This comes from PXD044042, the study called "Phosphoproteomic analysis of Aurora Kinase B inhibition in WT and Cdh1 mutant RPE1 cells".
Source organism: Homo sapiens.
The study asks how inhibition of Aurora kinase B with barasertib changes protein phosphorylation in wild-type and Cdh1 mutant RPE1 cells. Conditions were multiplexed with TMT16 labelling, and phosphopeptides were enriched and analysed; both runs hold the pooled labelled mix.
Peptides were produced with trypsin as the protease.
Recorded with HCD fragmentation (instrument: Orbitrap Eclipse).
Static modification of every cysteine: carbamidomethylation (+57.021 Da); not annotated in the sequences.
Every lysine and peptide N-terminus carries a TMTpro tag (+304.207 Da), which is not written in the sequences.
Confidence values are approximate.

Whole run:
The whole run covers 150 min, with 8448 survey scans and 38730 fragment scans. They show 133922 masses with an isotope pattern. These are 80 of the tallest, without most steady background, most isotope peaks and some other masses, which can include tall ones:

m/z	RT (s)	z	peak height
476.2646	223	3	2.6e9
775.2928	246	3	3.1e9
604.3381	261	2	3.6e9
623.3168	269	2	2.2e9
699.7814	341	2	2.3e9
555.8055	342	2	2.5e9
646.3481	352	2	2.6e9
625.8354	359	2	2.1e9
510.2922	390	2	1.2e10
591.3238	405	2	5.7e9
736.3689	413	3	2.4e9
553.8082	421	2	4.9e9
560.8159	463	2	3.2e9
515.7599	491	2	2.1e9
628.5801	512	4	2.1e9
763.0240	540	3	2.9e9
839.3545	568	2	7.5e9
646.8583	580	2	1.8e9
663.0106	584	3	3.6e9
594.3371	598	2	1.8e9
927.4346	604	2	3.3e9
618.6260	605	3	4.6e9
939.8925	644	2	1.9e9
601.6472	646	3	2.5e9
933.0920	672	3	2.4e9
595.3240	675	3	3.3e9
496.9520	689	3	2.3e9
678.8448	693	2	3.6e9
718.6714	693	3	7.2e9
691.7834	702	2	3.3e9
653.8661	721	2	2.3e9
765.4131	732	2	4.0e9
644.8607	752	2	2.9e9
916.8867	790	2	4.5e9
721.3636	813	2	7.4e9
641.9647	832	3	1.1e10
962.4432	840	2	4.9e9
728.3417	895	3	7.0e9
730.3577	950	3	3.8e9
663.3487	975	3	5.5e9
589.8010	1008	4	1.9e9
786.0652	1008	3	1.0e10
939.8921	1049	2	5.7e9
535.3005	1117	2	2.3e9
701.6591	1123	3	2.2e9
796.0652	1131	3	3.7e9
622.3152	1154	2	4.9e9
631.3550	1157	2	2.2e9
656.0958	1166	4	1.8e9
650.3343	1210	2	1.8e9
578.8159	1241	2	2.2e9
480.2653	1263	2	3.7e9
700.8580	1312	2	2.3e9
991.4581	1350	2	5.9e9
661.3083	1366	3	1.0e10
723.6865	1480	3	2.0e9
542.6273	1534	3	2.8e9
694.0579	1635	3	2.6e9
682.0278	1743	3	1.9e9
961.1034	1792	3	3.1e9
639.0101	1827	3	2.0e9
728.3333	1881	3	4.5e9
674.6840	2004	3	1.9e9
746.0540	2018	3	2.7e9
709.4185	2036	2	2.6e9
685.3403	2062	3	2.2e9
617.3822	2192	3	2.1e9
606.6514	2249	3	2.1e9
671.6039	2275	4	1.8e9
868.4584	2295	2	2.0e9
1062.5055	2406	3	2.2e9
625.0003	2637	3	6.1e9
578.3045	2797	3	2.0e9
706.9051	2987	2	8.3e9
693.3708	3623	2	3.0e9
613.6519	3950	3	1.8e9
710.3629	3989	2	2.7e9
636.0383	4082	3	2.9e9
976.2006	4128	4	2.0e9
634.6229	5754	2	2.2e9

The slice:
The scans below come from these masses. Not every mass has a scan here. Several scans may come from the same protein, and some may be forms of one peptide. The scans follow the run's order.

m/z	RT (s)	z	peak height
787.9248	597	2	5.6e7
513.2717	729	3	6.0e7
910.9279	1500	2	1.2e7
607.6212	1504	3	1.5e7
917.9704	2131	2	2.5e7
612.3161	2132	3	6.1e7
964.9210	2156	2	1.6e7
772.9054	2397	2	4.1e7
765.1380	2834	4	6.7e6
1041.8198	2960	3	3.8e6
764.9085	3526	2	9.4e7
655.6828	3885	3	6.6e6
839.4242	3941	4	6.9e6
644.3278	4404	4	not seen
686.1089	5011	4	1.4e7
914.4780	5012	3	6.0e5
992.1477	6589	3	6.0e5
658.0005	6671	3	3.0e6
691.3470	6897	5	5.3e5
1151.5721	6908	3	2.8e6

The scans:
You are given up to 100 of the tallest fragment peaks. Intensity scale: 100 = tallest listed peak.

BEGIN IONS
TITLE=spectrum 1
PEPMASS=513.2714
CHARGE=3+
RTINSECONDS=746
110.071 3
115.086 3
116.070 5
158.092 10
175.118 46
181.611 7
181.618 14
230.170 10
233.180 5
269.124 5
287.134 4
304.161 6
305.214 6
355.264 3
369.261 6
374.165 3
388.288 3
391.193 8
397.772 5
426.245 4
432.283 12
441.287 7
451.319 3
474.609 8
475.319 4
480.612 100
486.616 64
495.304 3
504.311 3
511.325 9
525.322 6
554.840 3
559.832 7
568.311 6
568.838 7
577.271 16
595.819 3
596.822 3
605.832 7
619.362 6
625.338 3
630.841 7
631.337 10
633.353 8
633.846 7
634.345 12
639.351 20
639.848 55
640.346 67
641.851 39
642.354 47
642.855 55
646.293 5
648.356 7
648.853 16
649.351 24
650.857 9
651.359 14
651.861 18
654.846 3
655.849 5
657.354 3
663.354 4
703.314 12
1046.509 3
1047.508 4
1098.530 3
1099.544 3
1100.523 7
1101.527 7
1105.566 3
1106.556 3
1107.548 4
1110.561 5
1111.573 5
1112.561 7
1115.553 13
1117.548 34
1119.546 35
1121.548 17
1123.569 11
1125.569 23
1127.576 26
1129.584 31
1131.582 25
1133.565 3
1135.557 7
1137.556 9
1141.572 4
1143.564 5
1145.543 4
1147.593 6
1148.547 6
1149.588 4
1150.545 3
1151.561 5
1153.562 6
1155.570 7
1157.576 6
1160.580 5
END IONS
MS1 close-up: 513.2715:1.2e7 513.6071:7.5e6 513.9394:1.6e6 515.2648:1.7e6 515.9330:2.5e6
Peak labels:
175.118,y1 +R
304.161,y2 +E
391.193,y3 +S
577.271,y4 +W
369.261,b1^2 +K
397.772,b2^2 +G
158.092,y1-17
287.134,y2-17
374.165,y3-17
646.293,y5-98
703.314,y6-98
432.283,b3-98^2
525.322,b4-98^2
568.838,b5-98^2
633.353,b6-98^2
480.612,prec-98^3
305.214,cleaved tag
Shortlist:
1. KGS(ph)WSER (weak)
Protein: Dedicator of cytokinesis protein 7 (DOCK7, Q96N67), if the peptide is right

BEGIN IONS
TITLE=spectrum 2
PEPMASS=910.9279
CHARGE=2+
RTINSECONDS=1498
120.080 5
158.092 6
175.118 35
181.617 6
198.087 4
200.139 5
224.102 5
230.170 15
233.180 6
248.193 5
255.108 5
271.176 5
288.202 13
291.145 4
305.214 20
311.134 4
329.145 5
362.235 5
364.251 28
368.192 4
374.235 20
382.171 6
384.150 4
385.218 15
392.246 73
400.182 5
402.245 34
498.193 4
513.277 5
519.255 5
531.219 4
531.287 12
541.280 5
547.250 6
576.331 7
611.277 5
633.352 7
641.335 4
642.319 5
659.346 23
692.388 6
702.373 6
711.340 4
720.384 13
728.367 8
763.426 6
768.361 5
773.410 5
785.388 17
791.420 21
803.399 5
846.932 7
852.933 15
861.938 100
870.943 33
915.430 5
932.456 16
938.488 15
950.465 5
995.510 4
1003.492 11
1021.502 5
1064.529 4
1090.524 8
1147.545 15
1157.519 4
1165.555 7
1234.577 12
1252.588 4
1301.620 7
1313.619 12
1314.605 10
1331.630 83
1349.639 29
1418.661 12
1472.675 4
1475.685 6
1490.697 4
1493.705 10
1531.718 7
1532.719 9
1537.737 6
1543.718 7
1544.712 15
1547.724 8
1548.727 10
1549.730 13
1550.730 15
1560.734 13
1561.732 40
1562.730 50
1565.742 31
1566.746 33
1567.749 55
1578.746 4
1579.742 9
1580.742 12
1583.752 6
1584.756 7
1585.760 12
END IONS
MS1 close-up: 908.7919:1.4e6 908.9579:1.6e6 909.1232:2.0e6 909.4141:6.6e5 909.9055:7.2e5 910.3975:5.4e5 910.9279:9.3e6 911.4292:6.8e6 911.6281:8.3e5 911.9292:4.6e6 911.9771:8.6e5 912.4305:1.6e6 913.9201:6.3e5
Peak labels:
175.118,y1 +R
288.202,y2 +L
402.245,y3 +N
531.287,y4 +E
659.346,y5 +Q
392.246,b1 +S
576.331,b3 +PS
633.352,b4 +G
720.384,b5 +S
791.420,b6 +A
938.488,b7 +F
995.510,b8 +G
158.092,y1-17
271.176,y2-17
385.218,y3-17
513.277,y4-18
641.335,y5-18
642.319,y5-17
728.367,y6-98
785.388,y7-98
932.456,y8-98
1003.492,y9-98
1090.524,y10-98
1147.545,y11-98
1234.577,y12-98
1331.630,y13-98
702.373,b5-18
773.410,b6-18
1064.529,b9-98
364.251,a1
692.388,a5
763.426,a6
861.938,prec-98^2
329.145,internal-PSGS
400.182,internal-PSGSA
547.250,internal-PSGSAF
120.080,immonium F
305.214,cleaved tag
Shortlist:
1. SPSGSAFGS(ph)QENLR (very strong)
Protein: Dedicator of cytokinesis protein 7 (DOCK7, Q96N67)

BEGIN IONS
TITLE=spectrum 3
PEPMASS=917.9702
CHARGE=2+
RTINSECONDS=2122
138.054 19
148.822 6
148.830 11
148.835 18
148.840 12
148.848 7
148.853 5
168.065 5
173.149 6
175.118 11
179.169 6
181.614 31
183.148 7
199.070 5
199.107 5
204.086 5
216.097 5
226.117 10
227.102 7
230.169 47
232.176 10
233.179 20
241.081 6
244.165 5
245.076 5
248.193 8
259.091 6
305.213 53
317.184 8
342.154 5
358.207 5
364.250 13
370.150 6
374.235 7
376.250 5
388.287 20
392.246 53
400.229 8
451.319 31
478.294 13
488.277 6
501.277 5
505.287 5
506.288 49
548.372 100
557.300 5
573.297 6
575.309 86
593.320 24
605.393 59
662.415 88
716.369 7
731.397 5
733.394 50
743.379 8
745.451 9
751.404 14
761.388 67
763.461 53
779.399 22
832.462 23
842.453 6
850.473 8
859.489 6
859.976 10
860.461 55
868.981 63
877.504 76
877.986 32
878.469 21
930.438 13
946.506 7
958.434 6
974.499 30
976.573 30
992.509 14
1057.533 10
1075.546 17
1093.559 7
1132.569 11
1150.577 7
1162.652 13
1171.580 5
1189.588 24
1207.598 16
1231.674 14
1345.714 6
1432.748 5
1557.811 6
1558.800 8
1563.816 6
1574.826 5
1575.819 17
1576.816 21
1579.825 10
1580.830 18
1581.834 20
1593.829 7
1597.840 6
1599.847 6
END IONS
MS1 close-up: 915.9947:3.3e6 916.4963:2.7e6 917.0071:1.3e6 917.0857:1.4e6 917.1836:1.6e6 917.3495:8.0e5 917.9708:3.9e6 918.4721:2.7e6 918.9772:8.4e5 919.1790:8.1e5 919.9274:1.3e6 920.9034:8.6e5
Peak labels:
451.319,y1 +K
548.372,y2 +P
605.393,y3 +G
662.415,y4 +G
763.461,y5 +T
877.504,y6 +N
976.573,y7 +V
1162.652,y8 +W
392.246,b1 +S
506.288,b2 +N
958.434,b5 +S(ph)WV
745.451,y5-18
859.489,y6-18
1231.674,y9-98
1345.714,y10-98
488.277,b2-18
575.309,b3-98
761.388,b4-98
860.461,b5-98
974.499,b6-98
1075.546,b7-98
1132.569,b8-98
1189.588,b9-98
364.250,a1
478.294,a2
930.438,a5
868.981,prec-98^2
216.097,internal-NT
305.213,cleaved tag
Shortlist:
1. SNS(ph)WVNTGGPK (very strong)
Protein: Dedicator of cytokinesis protein 7 (DOCK7, Q96N67)

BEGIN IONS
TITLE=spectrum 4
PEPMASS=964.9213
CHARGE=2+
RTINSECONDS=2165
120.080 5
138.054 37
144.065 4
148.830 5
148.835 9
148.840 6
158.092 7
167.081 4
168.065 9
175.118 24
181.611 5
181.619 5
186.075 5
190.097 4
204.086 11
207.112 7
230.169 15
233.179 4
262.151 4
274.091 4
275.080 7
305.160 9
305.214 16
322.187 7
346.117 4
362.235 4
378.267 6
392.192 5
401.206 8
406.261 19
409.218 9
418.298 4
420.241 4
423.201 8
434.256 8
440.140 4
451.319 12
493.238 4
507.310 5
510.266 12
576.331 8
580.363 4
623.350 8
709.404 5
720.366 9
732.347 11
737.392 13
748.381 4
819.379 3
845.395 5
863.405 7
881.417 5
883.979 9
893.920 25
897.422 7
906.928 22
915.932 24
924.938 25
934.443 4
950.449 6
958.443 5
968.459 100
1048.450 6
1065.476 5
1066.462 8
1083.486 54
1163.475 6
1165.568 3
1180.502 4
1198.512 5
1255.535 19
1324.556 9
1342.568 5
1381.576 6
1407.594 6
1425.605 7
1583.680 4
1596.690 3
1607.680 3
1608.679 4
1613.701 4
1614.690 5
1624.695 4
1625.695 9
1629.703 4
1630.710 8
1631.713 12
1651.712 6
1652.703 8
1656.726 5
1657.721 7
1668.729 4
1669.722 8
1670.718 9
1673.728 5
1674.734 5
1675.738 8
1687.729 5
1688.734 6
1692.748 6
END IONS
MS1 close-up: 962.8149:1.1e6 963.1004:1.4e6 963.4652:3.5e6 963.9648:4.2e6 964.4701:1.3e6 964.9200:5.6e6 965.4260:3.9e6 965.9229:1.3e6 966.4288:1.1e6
Peak labels:
175.118,y1 +R
322.187,y2 +F
409.218,y3 +S
510.266,y4 +T
623.350,y5 +L
737.392,y6 +N
897.422,y7 +C
968.459,y8 +A
1083.486,y9 +D
1198.512,y10 +D
1255.535,y11 +G
406.261,b1 +T
507.310,b2 +T
158.092,y1-17
305.160,y2-17
392.192,y3-17
493.238,y4-17
720.366,y6-17
950.449,y8-18
1065.476,y9-18
1066.462,y9-17
1180.502,y10-18
1324.556,y12-98
1425.605,y13-98
576.331,b3-98
748.381,b5-98
863.405,b6-98
934.443,b7-98
378.267,a1
915.932,prec-98^2
275.080,internal-CN
346.117,internal-ACN
120.080,immonium F
305.214,cleaved tag
Shortlist:
1. TTS(ph)GDDACNLTSFR (strong)
Protein: Dedicator of cytokinesis protein 7 (DOCK7, Q96N67)

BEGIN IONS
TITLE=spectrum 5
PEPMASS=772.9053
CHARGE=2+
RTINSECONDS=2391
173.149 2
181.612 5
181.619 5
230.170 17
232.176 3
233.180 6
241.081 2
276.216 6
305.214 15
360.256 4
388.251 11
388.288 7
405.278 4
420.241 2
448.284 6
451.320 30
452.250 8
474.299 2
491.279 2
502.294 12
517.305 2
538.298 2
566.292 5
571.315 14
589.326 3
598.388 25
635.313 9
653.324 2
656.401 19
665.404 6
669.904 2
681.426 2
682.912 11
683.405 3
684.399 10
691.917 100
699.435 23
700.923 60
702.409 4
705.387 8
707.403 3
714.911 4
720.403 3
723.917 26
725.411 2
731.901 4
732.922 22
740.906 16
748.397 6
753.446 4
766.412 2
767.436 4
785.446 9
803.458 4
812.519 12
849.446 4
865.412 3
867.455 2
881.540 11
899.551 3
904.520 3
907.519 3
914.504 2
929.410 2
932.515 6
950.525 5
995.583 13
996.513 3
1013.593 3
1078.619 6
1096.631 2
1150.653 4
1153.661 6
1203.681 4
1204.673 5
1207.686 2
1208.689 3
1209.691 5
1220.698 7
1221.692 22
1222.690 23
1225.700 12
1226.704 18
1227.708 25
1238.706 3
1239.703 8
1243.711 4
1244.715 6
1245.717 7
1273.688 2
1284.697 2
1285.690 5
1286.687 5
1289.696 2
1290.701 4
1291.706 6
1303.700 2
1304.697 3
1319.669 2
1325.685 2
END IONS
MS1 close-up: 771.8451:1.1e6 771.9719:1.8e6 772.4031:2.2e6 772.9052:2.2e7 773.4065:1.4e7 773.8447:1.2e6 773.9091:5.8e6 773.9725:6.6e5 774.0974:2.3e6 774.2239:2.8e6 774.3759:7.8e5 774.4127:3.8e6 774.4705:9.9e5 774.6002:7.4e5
Peak labels:
451.320,y1 +K
598.388,y2 +F
699.435,y3 +T
812.519,y4 +L
452.250,b1 +M(ox)
566.292,b2 +N
681.426,y3-18
881.540,y5-98
995.583,y6-98
502.294,b2-64
635.313,b3-98
748.397,b4-98
849.446,b5-98
929.410,b5-18
996.513,b6-98
538.298,a2
723.917,prec-98^2
740.906,prec-64^2
305.214,cleaved tag
Shortlist:
1. M(ox)NS(ph)LTFK (very strong)
Protein: Dedicator of cytokinesis protein 7 (DOCK7, Q96N67)

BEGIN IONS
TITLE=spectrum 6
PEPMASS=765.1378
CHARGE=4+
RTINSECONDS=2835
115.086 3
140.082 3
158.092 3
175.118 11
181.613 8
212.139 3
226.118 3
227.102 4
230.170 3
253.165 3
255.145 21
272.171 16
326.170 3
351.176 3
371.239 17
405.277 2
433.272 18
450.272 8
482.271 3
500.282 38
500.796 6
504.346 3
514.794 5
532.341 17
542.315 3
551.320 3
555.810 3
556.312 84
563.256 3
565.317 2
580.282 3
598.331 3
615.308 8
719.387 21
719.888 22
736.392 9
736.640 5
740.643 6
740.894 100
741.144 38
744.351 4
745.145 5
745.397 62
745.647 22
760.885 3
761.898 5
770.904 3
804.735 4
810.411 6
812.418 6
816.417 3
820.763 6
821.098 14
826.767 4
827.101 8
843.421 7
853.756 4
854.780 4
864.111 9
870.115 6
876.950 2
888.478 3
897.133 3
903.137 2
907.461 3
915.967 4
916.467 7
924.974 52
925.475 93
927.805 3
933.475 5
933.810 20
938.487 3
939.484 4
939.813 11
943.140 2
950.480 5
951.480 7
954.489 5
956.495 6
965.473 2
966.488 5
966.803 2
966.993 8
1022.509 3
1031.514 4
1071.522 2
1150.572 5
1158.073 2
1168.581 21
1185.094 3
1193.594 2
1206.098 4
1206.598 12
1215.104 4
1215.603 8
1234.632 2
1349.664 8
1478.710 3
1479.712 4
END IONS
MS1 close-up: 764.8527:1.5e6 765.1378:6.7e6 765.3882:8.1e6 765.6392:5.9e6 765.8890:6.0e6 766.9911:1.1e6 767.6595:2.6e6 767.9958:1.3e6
Peak labels:
175.118,y1 +R
272.171,y2 +P
371.239,y3 +V
500.282,y4 +E
615.308,y5 +D
744.351,y6 +E
843.421,y7 +V
1071.522,y9 +EV
1168.581,y10 +P
719.387,y12^2 +LR
812.418,y14^2 +GE
924.974,y16^2 +PQ
433.272,b1 +Q
532.341,b2 +V
450.272,b6^2
514.794,b7^2 +E
158.092,y1-17
255.145,y2-17
482.271,y4-18
1150.572,y10-18
915.967,y16-18^2
916.467,y16-17^2
966.488,y17-98^2
556.312,b8-98^2
761.898,b12-98^2
405.277,a1
504.346,a2
740.643,prec-98^4
760.885,prec-17^4
226.118,internal-PQ
227.102,internal-PE
326.170,internal-PEV
719.888,y12^2 iso1
925.475,y16^2 iso1
966.993,y17-98^2 iso1
Shortlist:
1. QVPGGRET(ph)PQGELRPEVVEDEVPR (very strong)
Protein: SH3 domain-binding protein 5-like (SH3BP5L, Q7L8J4)

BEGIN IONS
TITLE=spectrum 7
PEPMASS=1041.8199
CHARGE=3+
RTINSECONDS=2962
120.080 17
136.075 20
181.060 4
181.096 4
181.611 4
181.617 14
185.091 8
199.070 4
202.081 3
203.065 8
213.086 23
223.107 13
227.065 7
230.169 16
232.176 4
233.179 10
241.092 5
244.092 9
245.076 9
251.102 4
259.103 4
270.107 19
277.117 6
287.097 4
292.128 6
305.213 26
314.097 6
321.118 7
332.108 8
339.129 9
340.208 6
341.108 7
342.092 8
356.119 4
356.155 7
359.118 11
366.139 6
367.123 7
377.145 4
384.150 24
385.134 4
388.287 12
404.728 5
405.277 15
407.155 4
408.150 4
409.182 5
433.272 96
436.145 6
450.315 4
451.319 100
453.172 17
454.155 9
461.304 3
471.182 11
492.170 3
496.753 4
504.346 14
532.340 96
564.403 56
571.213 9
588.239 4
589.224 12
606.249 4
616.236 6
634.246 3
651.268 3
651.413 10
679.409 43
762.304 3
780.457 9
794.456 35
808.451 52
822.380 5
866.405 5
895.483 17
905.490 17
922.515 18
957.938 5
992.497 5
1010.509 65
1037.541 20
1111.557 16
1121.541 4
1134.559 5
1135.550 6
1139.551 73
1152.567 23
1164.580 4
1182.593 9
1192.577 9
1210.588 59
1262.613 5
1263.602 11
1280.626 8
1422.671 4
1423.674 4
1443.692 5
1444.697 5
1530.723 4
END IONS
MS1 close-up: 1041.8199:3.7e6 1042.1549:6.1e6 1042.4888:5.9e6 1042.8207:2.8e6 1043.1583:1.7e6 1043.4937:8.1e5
Peak labels:
451.319,y1 +K
564.403,y2 +L
794.456,y4 +DD
922.515,y5 +Q
1037.541,y6 +D
1152.567,y7 +D
1280.626,y8 +Q
1443.692,y9 +Y
1530.723,y10 +S
433.272,b1 +Q
532.340,b2 +V
679.409,b3 +F
808.451,b4 +E
895.483,b5 +S
1010.509,b6 +D
1139.551,b7 +E
1210.588,b8 +A
1422.671,b10 +PD
905.490,y5-17
1134.559,y7-18
1135.550,y7-17
1262.613,y8-18
1263.602,y8-17
992.497,b6-18
1121.541,b7-18
1192.577,b8-18
405.277,a1
504.346,a2
651.413,a3
780.457,a4
1111.557,a7
1182.593,a8
185.091,internal-PD-28
202.081,internal-NS
203.065,internal-SD
213.086,internal-PD
223.107,internal-SY-28
227.065,internal-DE-18
241.092,internal-GNS-18
244.092,internal-QD
245.076,internal-DE
251.102,internal-SY
259.103,internal-GNS
270.107,internal-PDG
277.117,internal-FE
287.097,internal-DGN
292.128,internal-YQ
314.097,internal-ESD-18
332.108,internal-ESD
359.118,internal-QDD
384.150,internal-PDGN
407.155,internal-YQD
471.182,internal-PDGNS
634.246,internal-PDGNSY
120.080,immonium F
136.075,immonium Y
305.213,cleaved tag
1423.674,b10 iso1
1444.697,y9 iso1
Shortlist:
1. QVFESDEAPDGNSYQDDQDDLK (very strong)
Protein: Dedicator of cytokinesis protein 7 (DOCK7, Q96N67)

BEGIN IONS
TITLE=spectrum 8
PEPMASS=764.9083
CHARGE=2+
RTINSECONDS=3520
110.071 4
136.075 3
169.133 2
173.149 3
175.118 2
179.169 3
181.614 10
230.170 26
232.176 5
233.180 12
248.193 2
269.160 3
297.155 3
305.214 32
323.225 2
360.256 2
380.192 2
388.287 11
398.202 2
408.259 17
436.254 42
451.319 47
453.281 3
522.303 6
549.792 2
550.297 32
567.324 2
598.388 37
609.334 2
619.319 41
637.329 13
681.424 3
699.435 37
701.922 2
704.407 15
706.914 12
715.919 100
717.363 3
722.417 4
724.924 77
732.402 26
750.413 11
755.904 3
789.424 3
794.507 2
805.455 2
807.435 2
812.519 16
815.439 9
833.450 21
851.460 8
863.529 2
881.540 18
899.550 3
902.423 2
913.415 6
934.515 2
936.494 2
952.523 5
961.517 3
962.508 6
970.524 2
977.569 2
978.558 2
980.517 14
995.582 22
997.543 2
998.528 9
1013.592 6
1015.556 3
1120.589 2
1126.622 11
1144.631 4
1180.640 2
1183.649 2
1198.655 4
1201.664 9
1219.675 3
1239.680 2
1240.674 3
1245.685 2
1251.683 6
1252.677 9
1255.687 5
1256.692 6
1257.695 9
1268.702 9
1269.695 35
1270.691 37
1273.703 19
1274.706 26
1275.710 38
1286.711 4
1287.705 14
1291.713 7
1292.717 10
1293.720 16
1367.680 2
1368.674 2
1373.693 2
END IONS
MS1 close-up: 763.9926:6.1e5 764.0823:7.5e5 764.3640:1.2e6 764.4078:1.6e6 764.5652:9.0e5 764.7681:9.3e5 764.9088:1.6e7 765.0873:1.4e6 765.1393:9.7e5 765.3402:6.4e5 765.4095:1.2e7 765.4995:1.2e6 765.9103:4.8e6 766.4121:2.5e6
Against scan 5, the neutral mass is about 15.99 Da lighter. The peaks in common include that scan's y1, y2, y3 and y4. Shifted by that mass: that scan's b1 to 436.254, b2 to 550.297.
Peak labels:
451.319,y1 +K
598.388,y2 +F
699.435,y3 +T
812.519,y4 +L
436.254,b1 +M
550.297,b2 +N
681.424,y3-18
794.507,y4-18
881.540,y5-98
995.582,y6-98
619.319,b3-98
732.402,b4-98
833.450,b5-98
913.415,b5-18
980.517,b6-98
408.259,a1
522.303,a2
715.919,prec-98^2
755.904,prec-18^2
305.214,cleaved tag
Shortlist:
1. MNS(ph)LTFK (very strong)
Protein: Dedicator of cytokinesis protein 7 (DOCK7, Q96N67)

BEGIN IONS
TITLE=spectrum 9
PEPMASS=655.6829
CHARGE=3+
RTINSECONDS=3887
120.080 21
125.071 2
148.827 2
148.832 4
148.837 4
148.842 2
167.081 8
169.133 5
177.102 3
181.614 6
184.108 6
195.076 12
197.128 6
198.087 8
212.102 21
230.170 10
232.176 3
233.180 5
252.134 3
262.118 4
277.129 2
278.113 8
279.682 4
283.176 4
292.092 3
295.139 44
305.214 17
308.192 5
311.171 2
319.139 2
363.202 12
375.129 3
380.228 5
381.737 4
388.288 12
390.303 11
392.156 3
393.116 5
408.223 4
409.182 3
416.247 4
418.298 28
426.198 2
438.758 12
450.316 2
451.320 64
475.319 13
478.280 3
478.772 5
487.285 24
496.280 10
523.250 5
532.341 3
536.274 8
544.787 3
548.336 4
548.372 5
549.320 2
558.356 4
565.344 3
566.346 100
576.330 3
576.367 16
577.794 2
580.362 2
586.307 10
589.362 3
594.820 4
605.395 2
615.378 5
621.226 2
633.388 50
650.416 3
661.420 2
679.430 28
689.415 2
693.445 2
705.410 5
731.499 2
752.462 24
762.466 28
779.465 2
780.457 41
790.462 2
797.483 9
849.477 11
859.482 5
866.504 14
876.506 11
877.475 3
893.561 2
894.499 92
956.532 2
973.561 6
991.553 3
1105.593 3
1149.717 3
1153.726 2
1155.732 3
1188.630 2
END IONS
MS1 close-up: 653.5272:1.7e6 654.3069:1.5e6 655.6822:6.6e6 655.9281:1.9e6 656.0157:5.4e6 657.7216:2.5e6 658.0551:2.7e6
Peak labels:
451.320,y1 +K
566.346,y2 +D
679.430,y3 +L
536.274,y6^2 +PNT(ph)
418.298,b1 +L
475.319,b2 +G
576.367,b3 +T
633.388,b4 +G
780.457,b5 +F
894.499,b6 +N
991.553,b7 +P
1105.593,b8 +N
548.336,y2-18
549.320,y2-17
661.420,y3-18
762.466,y4-98
381.737,y4-98^2
438.758,y5-98^2
487.285,y6-98^2
558.356,b3-18
615.378,b4-18
877.475,b6-17
1188.630,b9-98
390.303,a1
548.372,a3
605.395,a4
752.462,a5
866.504,a6
184.108,internal-NP-28
212.102,internal-NP
262.118,internal-FN
319.139,internal-GFN
393.116,internal-PNT(ph)
621.226,internal-PNT(ph)LD
120.080,immonium F
305.214,cleaved tag
Shortlist:
1. LGTGFNPNT(ph)LDK (very strong)
Protein: Dedicator of cytokinesis protein 7 (DOCK7, Q96N67)

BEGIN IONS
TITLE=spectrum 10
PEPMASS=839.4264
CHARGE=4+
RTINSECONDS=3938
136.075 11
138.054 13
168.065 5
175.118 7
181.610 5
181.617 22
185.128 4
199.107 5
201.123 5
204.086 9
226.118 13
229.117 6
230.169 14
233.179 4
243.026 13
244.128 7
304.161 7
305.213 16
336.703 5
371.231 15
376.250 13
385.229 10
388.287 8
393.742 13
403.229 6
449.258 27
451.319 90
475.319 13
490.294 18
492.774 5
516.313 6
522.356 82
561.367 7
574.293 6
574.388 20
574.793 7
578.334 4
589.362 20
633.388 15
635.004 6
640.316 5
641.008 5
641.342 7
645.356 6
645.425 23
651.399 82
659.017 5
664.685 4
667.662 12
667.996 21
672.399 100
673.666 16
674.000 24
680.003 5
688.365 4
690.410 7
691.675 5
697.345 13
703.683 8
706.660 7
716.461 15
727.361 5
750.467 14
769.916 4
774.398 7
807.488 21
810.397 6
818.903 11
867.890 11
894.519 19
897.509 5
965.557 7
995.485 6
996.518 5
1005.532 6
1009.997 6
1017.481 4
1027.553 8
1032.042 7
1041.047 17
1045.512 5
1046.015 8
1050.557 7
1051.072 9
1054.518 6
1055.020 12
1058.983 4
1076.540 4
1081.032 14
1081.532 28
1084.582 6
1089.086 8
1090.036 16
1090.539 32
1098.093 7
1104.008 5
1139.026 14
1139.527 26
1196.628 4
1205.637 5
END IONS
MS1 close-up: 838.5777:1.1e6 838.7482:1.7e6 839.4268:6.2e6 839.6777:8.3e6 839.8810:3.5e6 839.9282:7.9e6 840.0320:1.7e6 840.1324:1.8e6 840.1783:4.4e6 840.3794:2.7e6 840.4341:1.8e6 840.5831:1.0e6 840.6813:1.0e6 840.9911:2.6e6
Peak labels:
451.319,y1 +K
522.356,y2 +A
651.399,y3 +E
750.467,y4 +V
807.488,y5 +G
894.519,y6 +S
965.557,y7 +A
376.250,b1 +A
490.294,b2 +N
589.362,b3 +V
995.485,b6 +T(ph)PQ
867.890,b12^2
1139.026,b18^2
633.388,y3-18
672.399,b4-98
897.509,b6-98
818.903,b12-98^2
1058.983,b16-18^2
1054.518,b17-98^2
1090.036,b18-98^2
561.367,a3
185.128,internal-AL
199.107,internal-PT
201.123,internal-VE-28
226.118,internal-PQ
229.117,internal-VE
244.128,internal-TAA
305.213,cleaved tag
1055.020,b17-98^2 iso1
1090.539,b18-98^2 iso1
1139.527,b18^2 iso1
Shortlist:
1. ANVT(ph)PQSSS(ph)ELRPTTTAALASGVEAK (weak)
2. ANVT(ph)PQSS(ph)SELRPTTTAALASGVEAK (weak)
3. ANVT(ph)PQS(ph)SSELRPTTTAALASGVEAK (very weak)
Protein: 1-phosphatidylinositol 4,5-bisphosphate phosphodiesterase beta-4 (PLCB4, Q15147)

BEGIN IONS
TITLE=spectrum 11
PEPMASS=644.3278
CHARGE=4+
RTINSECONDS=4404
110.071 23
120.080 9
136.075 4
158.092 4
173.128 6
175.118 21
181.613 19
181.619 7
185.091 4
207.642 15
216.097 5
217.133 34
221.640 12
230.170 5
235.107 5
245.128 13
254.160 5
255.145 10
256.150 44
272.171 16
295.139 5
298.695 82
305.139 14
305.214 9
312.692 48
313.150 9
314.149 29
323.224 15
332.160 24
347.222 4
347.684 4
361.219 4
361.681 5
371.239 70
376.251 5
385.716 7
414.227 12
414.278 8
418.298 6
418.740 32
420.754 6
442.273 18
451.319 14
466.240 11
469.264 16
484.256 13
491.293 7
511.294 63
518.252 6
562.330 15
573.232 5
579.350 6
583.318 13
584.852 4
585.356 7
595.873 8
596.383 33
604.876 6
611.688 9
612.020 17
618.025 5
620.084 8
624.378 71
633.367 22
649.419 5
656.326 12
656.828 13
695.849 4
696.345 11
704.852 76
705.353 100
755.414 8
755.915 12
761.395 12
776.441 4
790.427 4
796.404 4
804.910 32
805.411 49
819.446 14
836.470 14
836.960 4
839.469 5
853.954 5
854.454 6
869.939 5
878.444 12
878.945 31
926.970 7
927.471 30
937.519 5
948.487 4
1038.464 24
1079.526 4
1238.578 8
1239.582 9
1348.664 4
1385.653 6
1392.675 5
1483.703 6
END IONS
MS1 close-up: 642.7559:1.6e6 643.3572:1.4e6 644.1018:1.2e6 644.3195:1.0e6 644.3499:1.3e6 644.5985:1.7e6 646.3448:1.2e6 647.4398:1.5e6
Peak labels:
175.118,y1 +R
272.171,y2 +P
371.239,y3 +V
583.318,y5 +PD
836.470,y7 +PR
418.740,y7^2
656.326,y11^2
704.852,y12^2 +P
761.395,y13^2 +L
804.910,y14^2 +S
878.444,y15^2 +F
926.970,y16^2 +P
442.273,b1 +H
221.640,b1^2
305.139,b2^2 +S(ph)
361.681,b3^2 +L
158.092,y1-17
254.160,y2-18
255.145,y2-17
819.446,y7-17
948.487,y8-17
1079.526,y9-17
695.849,y12-18^2
696.345,y12-17^2
796.404,y14-17^2
869.939,y15-17^2
511.294,b2-98
256.150,b2-98^2
624.378,b3-98
312.692,b3-98^2
361.219,b4-98^2
518.252,b6-18^2
414.278,a1
185.091,internal-PS
216.097,internal-SQ
217.133,internal-PF-28
235.107,internal-FS
245.128,internal-PF
295.139,internal-PSQ-18
313.150,internal-PSQ
314.149,internal-PFS-18
332.160,internal-PFS
466.240,internal-PRPD
573.232,internal-PSQME
110.071,immonium H
120.080,immonium F
305.214,cleaved tag
656.828,y11^2 iso1
705.353,y12^2 iso1
805.411,y14^2 iso1
Shortlist:
1. HS(ph)LPFSLPSQMEPRPDVPR (very strong)
Protein: E3 ubiquitin-protein ligase CBL (CBL, P22681)

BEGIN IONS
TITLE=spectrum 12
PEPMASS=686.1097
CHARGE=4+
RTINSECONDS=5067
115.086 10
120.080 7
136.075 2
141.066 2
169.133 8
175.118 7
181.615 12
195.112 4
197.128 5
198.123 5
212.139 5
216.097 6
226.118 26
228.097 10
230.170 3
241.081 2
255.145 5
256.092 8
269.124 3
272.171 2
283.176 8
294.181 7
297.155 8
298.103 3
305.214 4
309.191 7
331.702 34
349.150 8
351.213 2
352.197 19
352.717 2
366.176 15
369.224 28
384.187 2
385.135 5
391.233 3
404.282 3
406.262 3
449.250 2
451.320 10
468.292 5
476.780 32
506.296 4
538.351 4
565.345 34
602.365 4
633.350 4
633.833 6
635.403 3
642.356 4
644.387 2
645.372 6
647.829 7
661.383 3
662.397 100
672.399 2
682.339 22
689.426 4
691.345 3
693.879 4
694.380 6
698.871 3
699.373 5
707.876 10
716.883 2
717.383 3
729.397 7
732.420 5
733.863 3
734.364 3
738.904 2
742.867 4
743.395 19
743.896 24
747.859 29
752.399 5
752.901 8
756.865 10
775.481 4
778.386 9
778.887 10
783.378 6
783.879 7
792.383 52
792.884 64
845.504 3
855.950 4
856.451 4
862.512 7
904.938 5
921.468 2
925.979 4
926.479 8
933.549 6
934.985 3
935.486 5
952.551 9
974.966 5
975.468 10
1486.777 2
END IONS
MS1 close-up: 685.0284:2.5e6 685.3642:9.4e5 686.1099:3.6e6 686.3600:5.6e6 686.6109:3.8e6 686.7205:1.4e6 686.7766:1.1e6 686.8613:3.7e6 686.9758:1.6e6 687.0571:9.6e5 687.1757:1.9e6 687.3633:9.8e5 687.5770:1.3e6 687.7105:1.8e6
Peak labels:
175.118,y1 +R
272.171,y2 +P
369.224,y3 +P
468.292,y4 +V
565.345,y5 +P
283.176,y5^2
662.397,y6 +P
331.702,y6^2
775.481,y7 +L
862.512,y8 +S
933.549,y9 +A
404.282,b1 +V
689.426,b3 +ER
647.829,b8^2
691.345,b9^2 +S
756.865,b10^2 +M
792.383,b11^2 +A
904.938,b13^2 +PQ
255.145,y2-17
351.213,y3-18
352.197,y3-17
645.372,y6-17
672.399,b3-17
952.551,b6-98
476.780,b6-98^2
642.356,b9-98^2
682.339,b9-18^2
707.876,b10-98^2
747.859,b10-18^2
743.395,b11-98^2
783.378,b11-18^2
855.950,b13-98^2
934.985,b15-98^2
974.966,b15-18^2
975.468,b15-17^2
169.133,internal-PV-28
195.112,internal-PP
197.128,internal-PV
198.123,internal-PQ-28
226.118,internal-PQ
294.181,internal-PPV
297.155,internal-APQ
384.187,internal-PQAS
391.233,internal-PPVP
120.080,immonium F
305.214,cleaved tag
743.896,b11-98^2 iso1
783.879,b11-18^2 iso1
792.884,b11^2 iso1
856.451,b13-98^2 iso1
935.486,b15-98^2 iso1
Shortlist:
1. VERPPS(ph)PFSMAPQASLPPVPPR (very strong)
Protein: E3 ubiquitin-protein ligase CBL (CBL, P22681)

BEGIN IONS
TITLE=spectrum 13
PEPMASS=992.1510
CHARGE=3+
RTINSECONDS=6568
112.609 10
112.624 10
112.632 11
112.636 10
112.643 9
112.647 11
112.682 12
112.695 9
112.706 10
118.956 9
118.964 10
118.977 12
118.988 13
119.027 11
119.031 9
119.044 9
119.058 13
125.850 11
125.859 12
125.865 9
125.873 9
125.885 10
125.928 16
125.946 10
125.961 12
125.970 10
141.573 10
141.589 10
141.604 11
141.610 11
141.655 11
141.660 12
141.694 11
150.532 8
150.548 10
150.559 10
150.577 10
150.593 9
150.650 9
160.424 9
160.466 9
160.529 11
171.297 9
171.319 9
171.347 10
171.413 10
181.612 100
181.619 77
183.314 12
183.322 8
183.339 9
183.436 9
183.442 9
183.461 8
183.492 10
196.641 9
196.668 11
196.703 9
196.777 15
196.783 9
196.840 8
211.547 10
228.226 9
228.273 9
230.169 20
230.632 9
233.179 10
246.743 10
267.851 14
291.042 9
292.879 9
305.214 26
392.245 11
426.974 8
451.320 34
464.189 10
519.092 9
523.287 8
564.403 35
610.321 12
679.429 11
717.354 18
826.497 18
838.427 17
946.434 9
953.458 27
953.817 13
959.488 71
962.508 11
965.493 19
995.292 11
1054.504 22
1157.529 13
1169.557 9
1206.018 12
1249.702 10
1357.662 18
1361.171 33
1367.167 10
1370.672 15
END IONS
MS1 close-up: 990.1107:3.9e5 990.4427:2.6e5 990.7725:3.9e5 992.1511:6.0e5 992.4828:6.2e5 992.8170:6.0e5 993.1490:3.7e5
Peak labels:
451.320,y1 +K
564.403,y2 +L
679.429,y3 +D
826.497,y4 +F
392.245,b1 +S
523.287,b2 +M
610.321,b3 +S
838.427,b5 +ID
953.458,b6 +D
1054.504,b7 +T
1206.018,b18^2
962.508,y14-98^2
717.354,b11-98^2
959.488,prec-98^3
305.214,cleaved tag
Shortlist:
1. SMSIDDTPRGS(ph)WACSIFDLK (strong)
2. SMSIDDTPRGSWACS(ph)IFDLK (very weak)
Protein: Dedicator of cytokinesis protein 7 (DOCK7, Q96N67)

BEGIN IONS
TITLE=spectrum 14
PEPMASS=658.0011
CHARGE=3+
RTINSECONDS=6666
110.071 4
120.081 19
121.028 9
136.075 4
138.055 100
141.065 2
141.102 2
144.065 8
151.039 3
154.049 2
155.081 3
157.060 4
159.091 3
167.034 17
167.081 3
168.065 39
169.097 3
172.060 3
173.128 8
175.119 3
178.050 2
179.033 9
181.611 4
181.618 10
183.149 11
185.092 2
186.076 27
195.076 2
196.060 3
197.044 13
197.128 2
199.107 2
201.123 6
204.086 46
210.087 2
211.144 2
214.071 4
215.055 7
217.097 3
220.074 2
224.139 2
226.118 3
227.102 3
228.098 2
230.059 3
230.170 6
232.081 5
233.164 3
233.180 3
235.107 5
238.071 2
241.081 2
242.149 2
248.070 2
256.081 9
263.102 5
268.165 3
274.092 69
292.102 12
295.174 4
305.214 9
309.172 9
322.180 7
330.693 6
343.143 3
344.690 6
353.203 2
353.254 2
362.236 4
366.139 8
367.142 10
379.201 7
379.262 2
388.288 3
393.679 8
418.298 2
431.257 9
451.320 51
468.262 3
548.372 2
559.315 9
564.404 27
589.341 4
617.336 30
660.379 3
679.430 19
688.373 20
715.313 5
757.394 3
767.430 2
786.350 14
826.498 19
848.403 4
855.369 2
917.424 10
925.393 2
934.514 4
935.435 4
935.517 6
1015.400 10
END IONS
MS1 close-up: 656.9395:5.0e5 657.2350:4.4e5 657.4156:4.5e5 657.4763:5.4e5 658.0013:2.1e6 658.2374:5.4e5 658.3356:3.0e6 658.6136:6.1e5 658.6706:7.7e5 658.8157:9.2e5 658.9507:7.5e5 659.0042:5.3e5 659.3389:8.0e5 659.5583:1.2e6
Against scan 13, the neutral mass is about 1002.45 Da lighter. The peaks in common include scan 13's y1, y2, y3 and y4.
Peak labels:
451.320,y1 +K
564.404,y2 +L
679.430,y3 +D
826.498,y4 +F
362.236,b1 +G
715.313,b3 +S(ph)W
786.350,b4 +A
431.257,b2-98
617.336,b3-98
688.373,b4-98
848.403,b5-98
935.435,b6-98
1015.400,b6-18
120.081,immonium F
159.091,immonium W
305.214,cleaved tag
Shortlist:
1. GS(ph)WACSIFDLK (very strong)
Protein: Dedicator of cytokinesis protein 7 (DOCK7, Q96N67)

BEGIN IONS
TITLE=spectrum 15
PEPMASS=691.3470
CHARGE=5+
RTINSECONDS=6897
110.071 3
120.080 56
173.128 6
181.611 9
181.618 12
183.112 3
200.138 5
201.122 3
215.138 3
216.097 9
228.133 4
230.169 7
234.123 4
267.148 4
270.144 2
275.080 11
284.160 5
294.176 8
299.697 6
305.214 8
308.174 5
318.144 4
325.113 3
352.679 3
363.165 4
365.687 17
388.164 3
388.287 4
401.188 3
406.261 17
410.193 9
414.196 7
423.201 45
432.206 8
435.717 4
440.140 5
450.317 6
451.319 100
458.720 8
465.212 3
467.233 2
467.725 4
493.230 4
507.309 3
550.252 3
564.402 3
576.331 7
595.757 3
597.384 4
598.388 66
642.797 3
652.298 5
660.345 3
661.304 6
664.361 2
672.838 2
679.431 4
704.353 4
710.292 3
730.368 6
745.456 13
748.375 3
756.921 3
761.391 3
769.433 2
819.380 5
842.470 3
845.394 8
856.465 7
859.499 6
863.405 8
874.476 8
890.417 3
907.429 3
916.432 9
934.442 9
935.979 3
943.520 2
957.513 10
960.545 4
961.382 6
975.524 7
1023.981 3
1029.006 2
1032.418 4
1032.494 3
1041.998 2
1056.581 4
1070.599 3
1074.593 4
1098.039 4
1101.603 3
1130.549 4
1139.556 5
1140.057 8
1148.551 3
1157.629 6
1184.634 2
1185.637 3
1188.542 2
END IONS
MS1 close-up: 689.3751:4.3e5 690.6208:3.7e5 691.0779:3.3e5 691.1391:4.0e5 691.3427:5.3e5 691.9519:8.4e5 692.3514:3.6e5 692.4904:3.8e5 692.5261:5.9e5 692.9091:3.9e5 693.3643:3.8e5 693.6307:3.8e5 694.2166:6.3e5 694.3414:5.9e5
Peak labels:
451.319,y1 +K
598.388,y2 +F
299.697,y2^2
745.456,y3 +F
859.499,y4 +N
960.545,y5 +T
406.261,b1 +T
507.309,b2 +T
961.382,b6
1032.418,b7 +A
842.470,y4-17
943.520,y5-17
576.331,b3-98
748.375,b5-98
863.405,b6-98
934.442,b7-98
1098.039,b18-98^2
1148.551,b19-98^2
1188.542,b19-18^2
173.128,internal-TV-28
183.112,internal-TV-18
200.138,internal-NL-28
201.122,internal-TV
215.138,internal-LT
216.097,internal-TN
228.133,internal-NL
270.144,internal-PAT
275.080,internal-CN
363.165,internal-TNF
388.164,internal-CNL
120.080,immonium F
305.214,cleaved tag
Shortlist:
1. TTS(ph)GDDACNLTSFRPATLTVTNFFK (strong)
Protein: Dedicator of cytokinesis protein 7 (DOCK7, Q96N67)

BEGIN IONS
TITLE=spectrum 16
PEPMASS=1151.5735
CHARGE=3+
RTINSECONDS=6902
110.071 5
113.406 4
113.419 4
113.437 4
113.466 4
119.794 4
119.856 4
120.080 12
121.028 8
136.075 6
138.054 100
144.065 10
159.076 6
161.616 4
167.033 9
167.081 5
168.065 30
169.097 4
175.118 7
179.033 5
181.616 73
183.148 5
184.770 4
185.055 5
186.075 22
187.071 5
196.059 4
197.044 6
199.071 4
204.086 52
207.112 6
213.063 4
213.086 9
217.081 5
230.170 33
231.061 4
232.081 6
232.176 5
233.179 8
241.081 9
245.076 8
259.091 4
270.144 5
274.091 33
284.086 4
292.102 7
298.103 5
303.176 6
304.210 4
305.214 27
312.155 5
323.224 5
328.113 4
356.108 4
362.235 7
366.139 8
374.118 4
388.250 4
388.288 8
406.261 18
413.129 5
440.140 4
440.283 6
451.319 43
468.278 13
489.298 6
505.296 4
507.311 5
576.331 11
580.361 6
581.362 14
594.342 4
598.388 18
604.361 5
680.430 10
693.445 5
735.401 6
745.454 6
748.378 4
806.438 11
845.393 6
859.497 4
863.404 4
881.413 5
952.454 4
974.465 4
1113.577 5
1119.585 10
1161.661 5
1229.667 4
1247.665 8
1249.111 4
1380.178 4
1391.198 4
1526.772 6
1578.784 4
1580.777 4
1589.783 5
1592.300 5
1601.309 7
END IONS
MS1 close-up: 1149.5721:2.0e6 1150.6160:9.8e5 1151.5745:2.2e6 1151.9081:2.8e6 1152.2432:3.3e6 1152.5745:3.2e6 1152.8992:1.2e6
Peak labels:
451.319,y1 +K
598.388,y2 +F
745.454,y3 +F
859.497,y4 +N
406.261,b1 +T
507.311,b2 +T
594.342,b3 +S
881.413,b6 +GDD
952.454,b7 +A
581.362,y2-17
489.298,b2-18
576.331,b3-18
748.378,b5-18
863.404,b6-18
120.080,immonium F
305.214,cleaved tag
Shortlist:
1. TTSGDDACNLTS(ph)FRPATLTVTNFFK (very weak)
2. TTSGDDACNLTSFRPATLT(ph)VTNFFK (very weak)
3. TTSGDDACNLTSFRPATLTVT(ph)NFFK (very weak)
4. TTSGDDACNLTSFRPAT(ph)LTVTNFFK (very weak)
Protein: Dedicator of cytokinesis protein 7 (DOCK7, Q96N67), if the peptide is right

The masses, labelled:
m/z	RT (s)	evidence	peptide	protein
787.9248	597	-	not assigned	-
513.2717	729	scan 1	KGS(ph)WSER (uncertain)	DOCK7, if the peptide is right
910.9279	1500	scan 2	SPSGSAFGS(ph)QENLR	DOCK7
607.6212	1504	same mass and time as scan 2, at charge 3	SPSGSAFGS(ph)QENLR	DOCK7
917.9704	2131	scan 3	SNS(ph)WVNTGGPK	DOCK7
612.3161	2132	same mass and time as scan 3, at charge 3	SNS(ph)WVNTGGPK	DOCK7
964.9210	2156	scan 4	TTS(ph)GDDACNLTSFR	DOCK7
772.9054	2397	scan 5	M(ox)NS(ph)LTFK	DOCK7
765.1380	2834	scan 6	QVPGGRET(ph)PQGELRPEVVEDEVPR	SH3BP5L
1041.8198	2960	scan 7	QVFESDEAPDGNSYQDDQDDLK	DOCK7
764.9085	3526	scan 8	MNS(ph)LTFK	DOCK7
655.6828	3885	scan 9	LGTGFNPNT(ph)LDK	DOCK7
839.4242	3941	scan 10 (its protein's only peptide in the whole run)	ANVT(ph)PQSSS(ph)ELRPTTTAALASGVEAK (site uncertain)	PLCB4 (rests on one peptide)
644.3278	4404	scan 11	HS(ph)LPFSLPSQMEPRPDVPR	CBL
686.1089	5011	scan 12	VERPPS(ph)PFSMAPQASLPPVPPR	CBL
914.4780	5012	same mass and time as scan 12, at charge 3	VERPPS(ph)PFSMAPQASLPPVPPR	CBL
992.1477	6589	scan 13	SMSIDDTPRGS(ph)WACSIFDLK (site uncertain)	DOCK7
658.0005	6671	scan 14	GS(ph)WACSIFDLK	DOCK7
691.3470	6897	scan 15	TTS(ph)GDDACNLTSFRPATLTVTNFFK	DOCK7
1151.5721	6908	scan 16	TTSGDDACNLTS(ph)FRPATLTVTNFFK (only a guess)	DOCK7, if the peptide is right

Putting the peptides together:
- Scans 2, 3, 4, 5, 7, 8, 9, 13, 14 and 15: 9 peptides of Dedicator of cytokinesis protein 7 (DOCK7, Q96N67). These scans cover residues 134-145, 156-177, 180-199, 450-474, 927-937, 1381-1387 and 1430-1443 of its 2140 residues. Scans 1 and 16 may belong here too.
- Scans 11 and 12: 2 peptides of E3 ubiquitin-protein ligase CBL (CBL, P22681). These scans cover residues 478-499 and 618-636 of its 906 residues.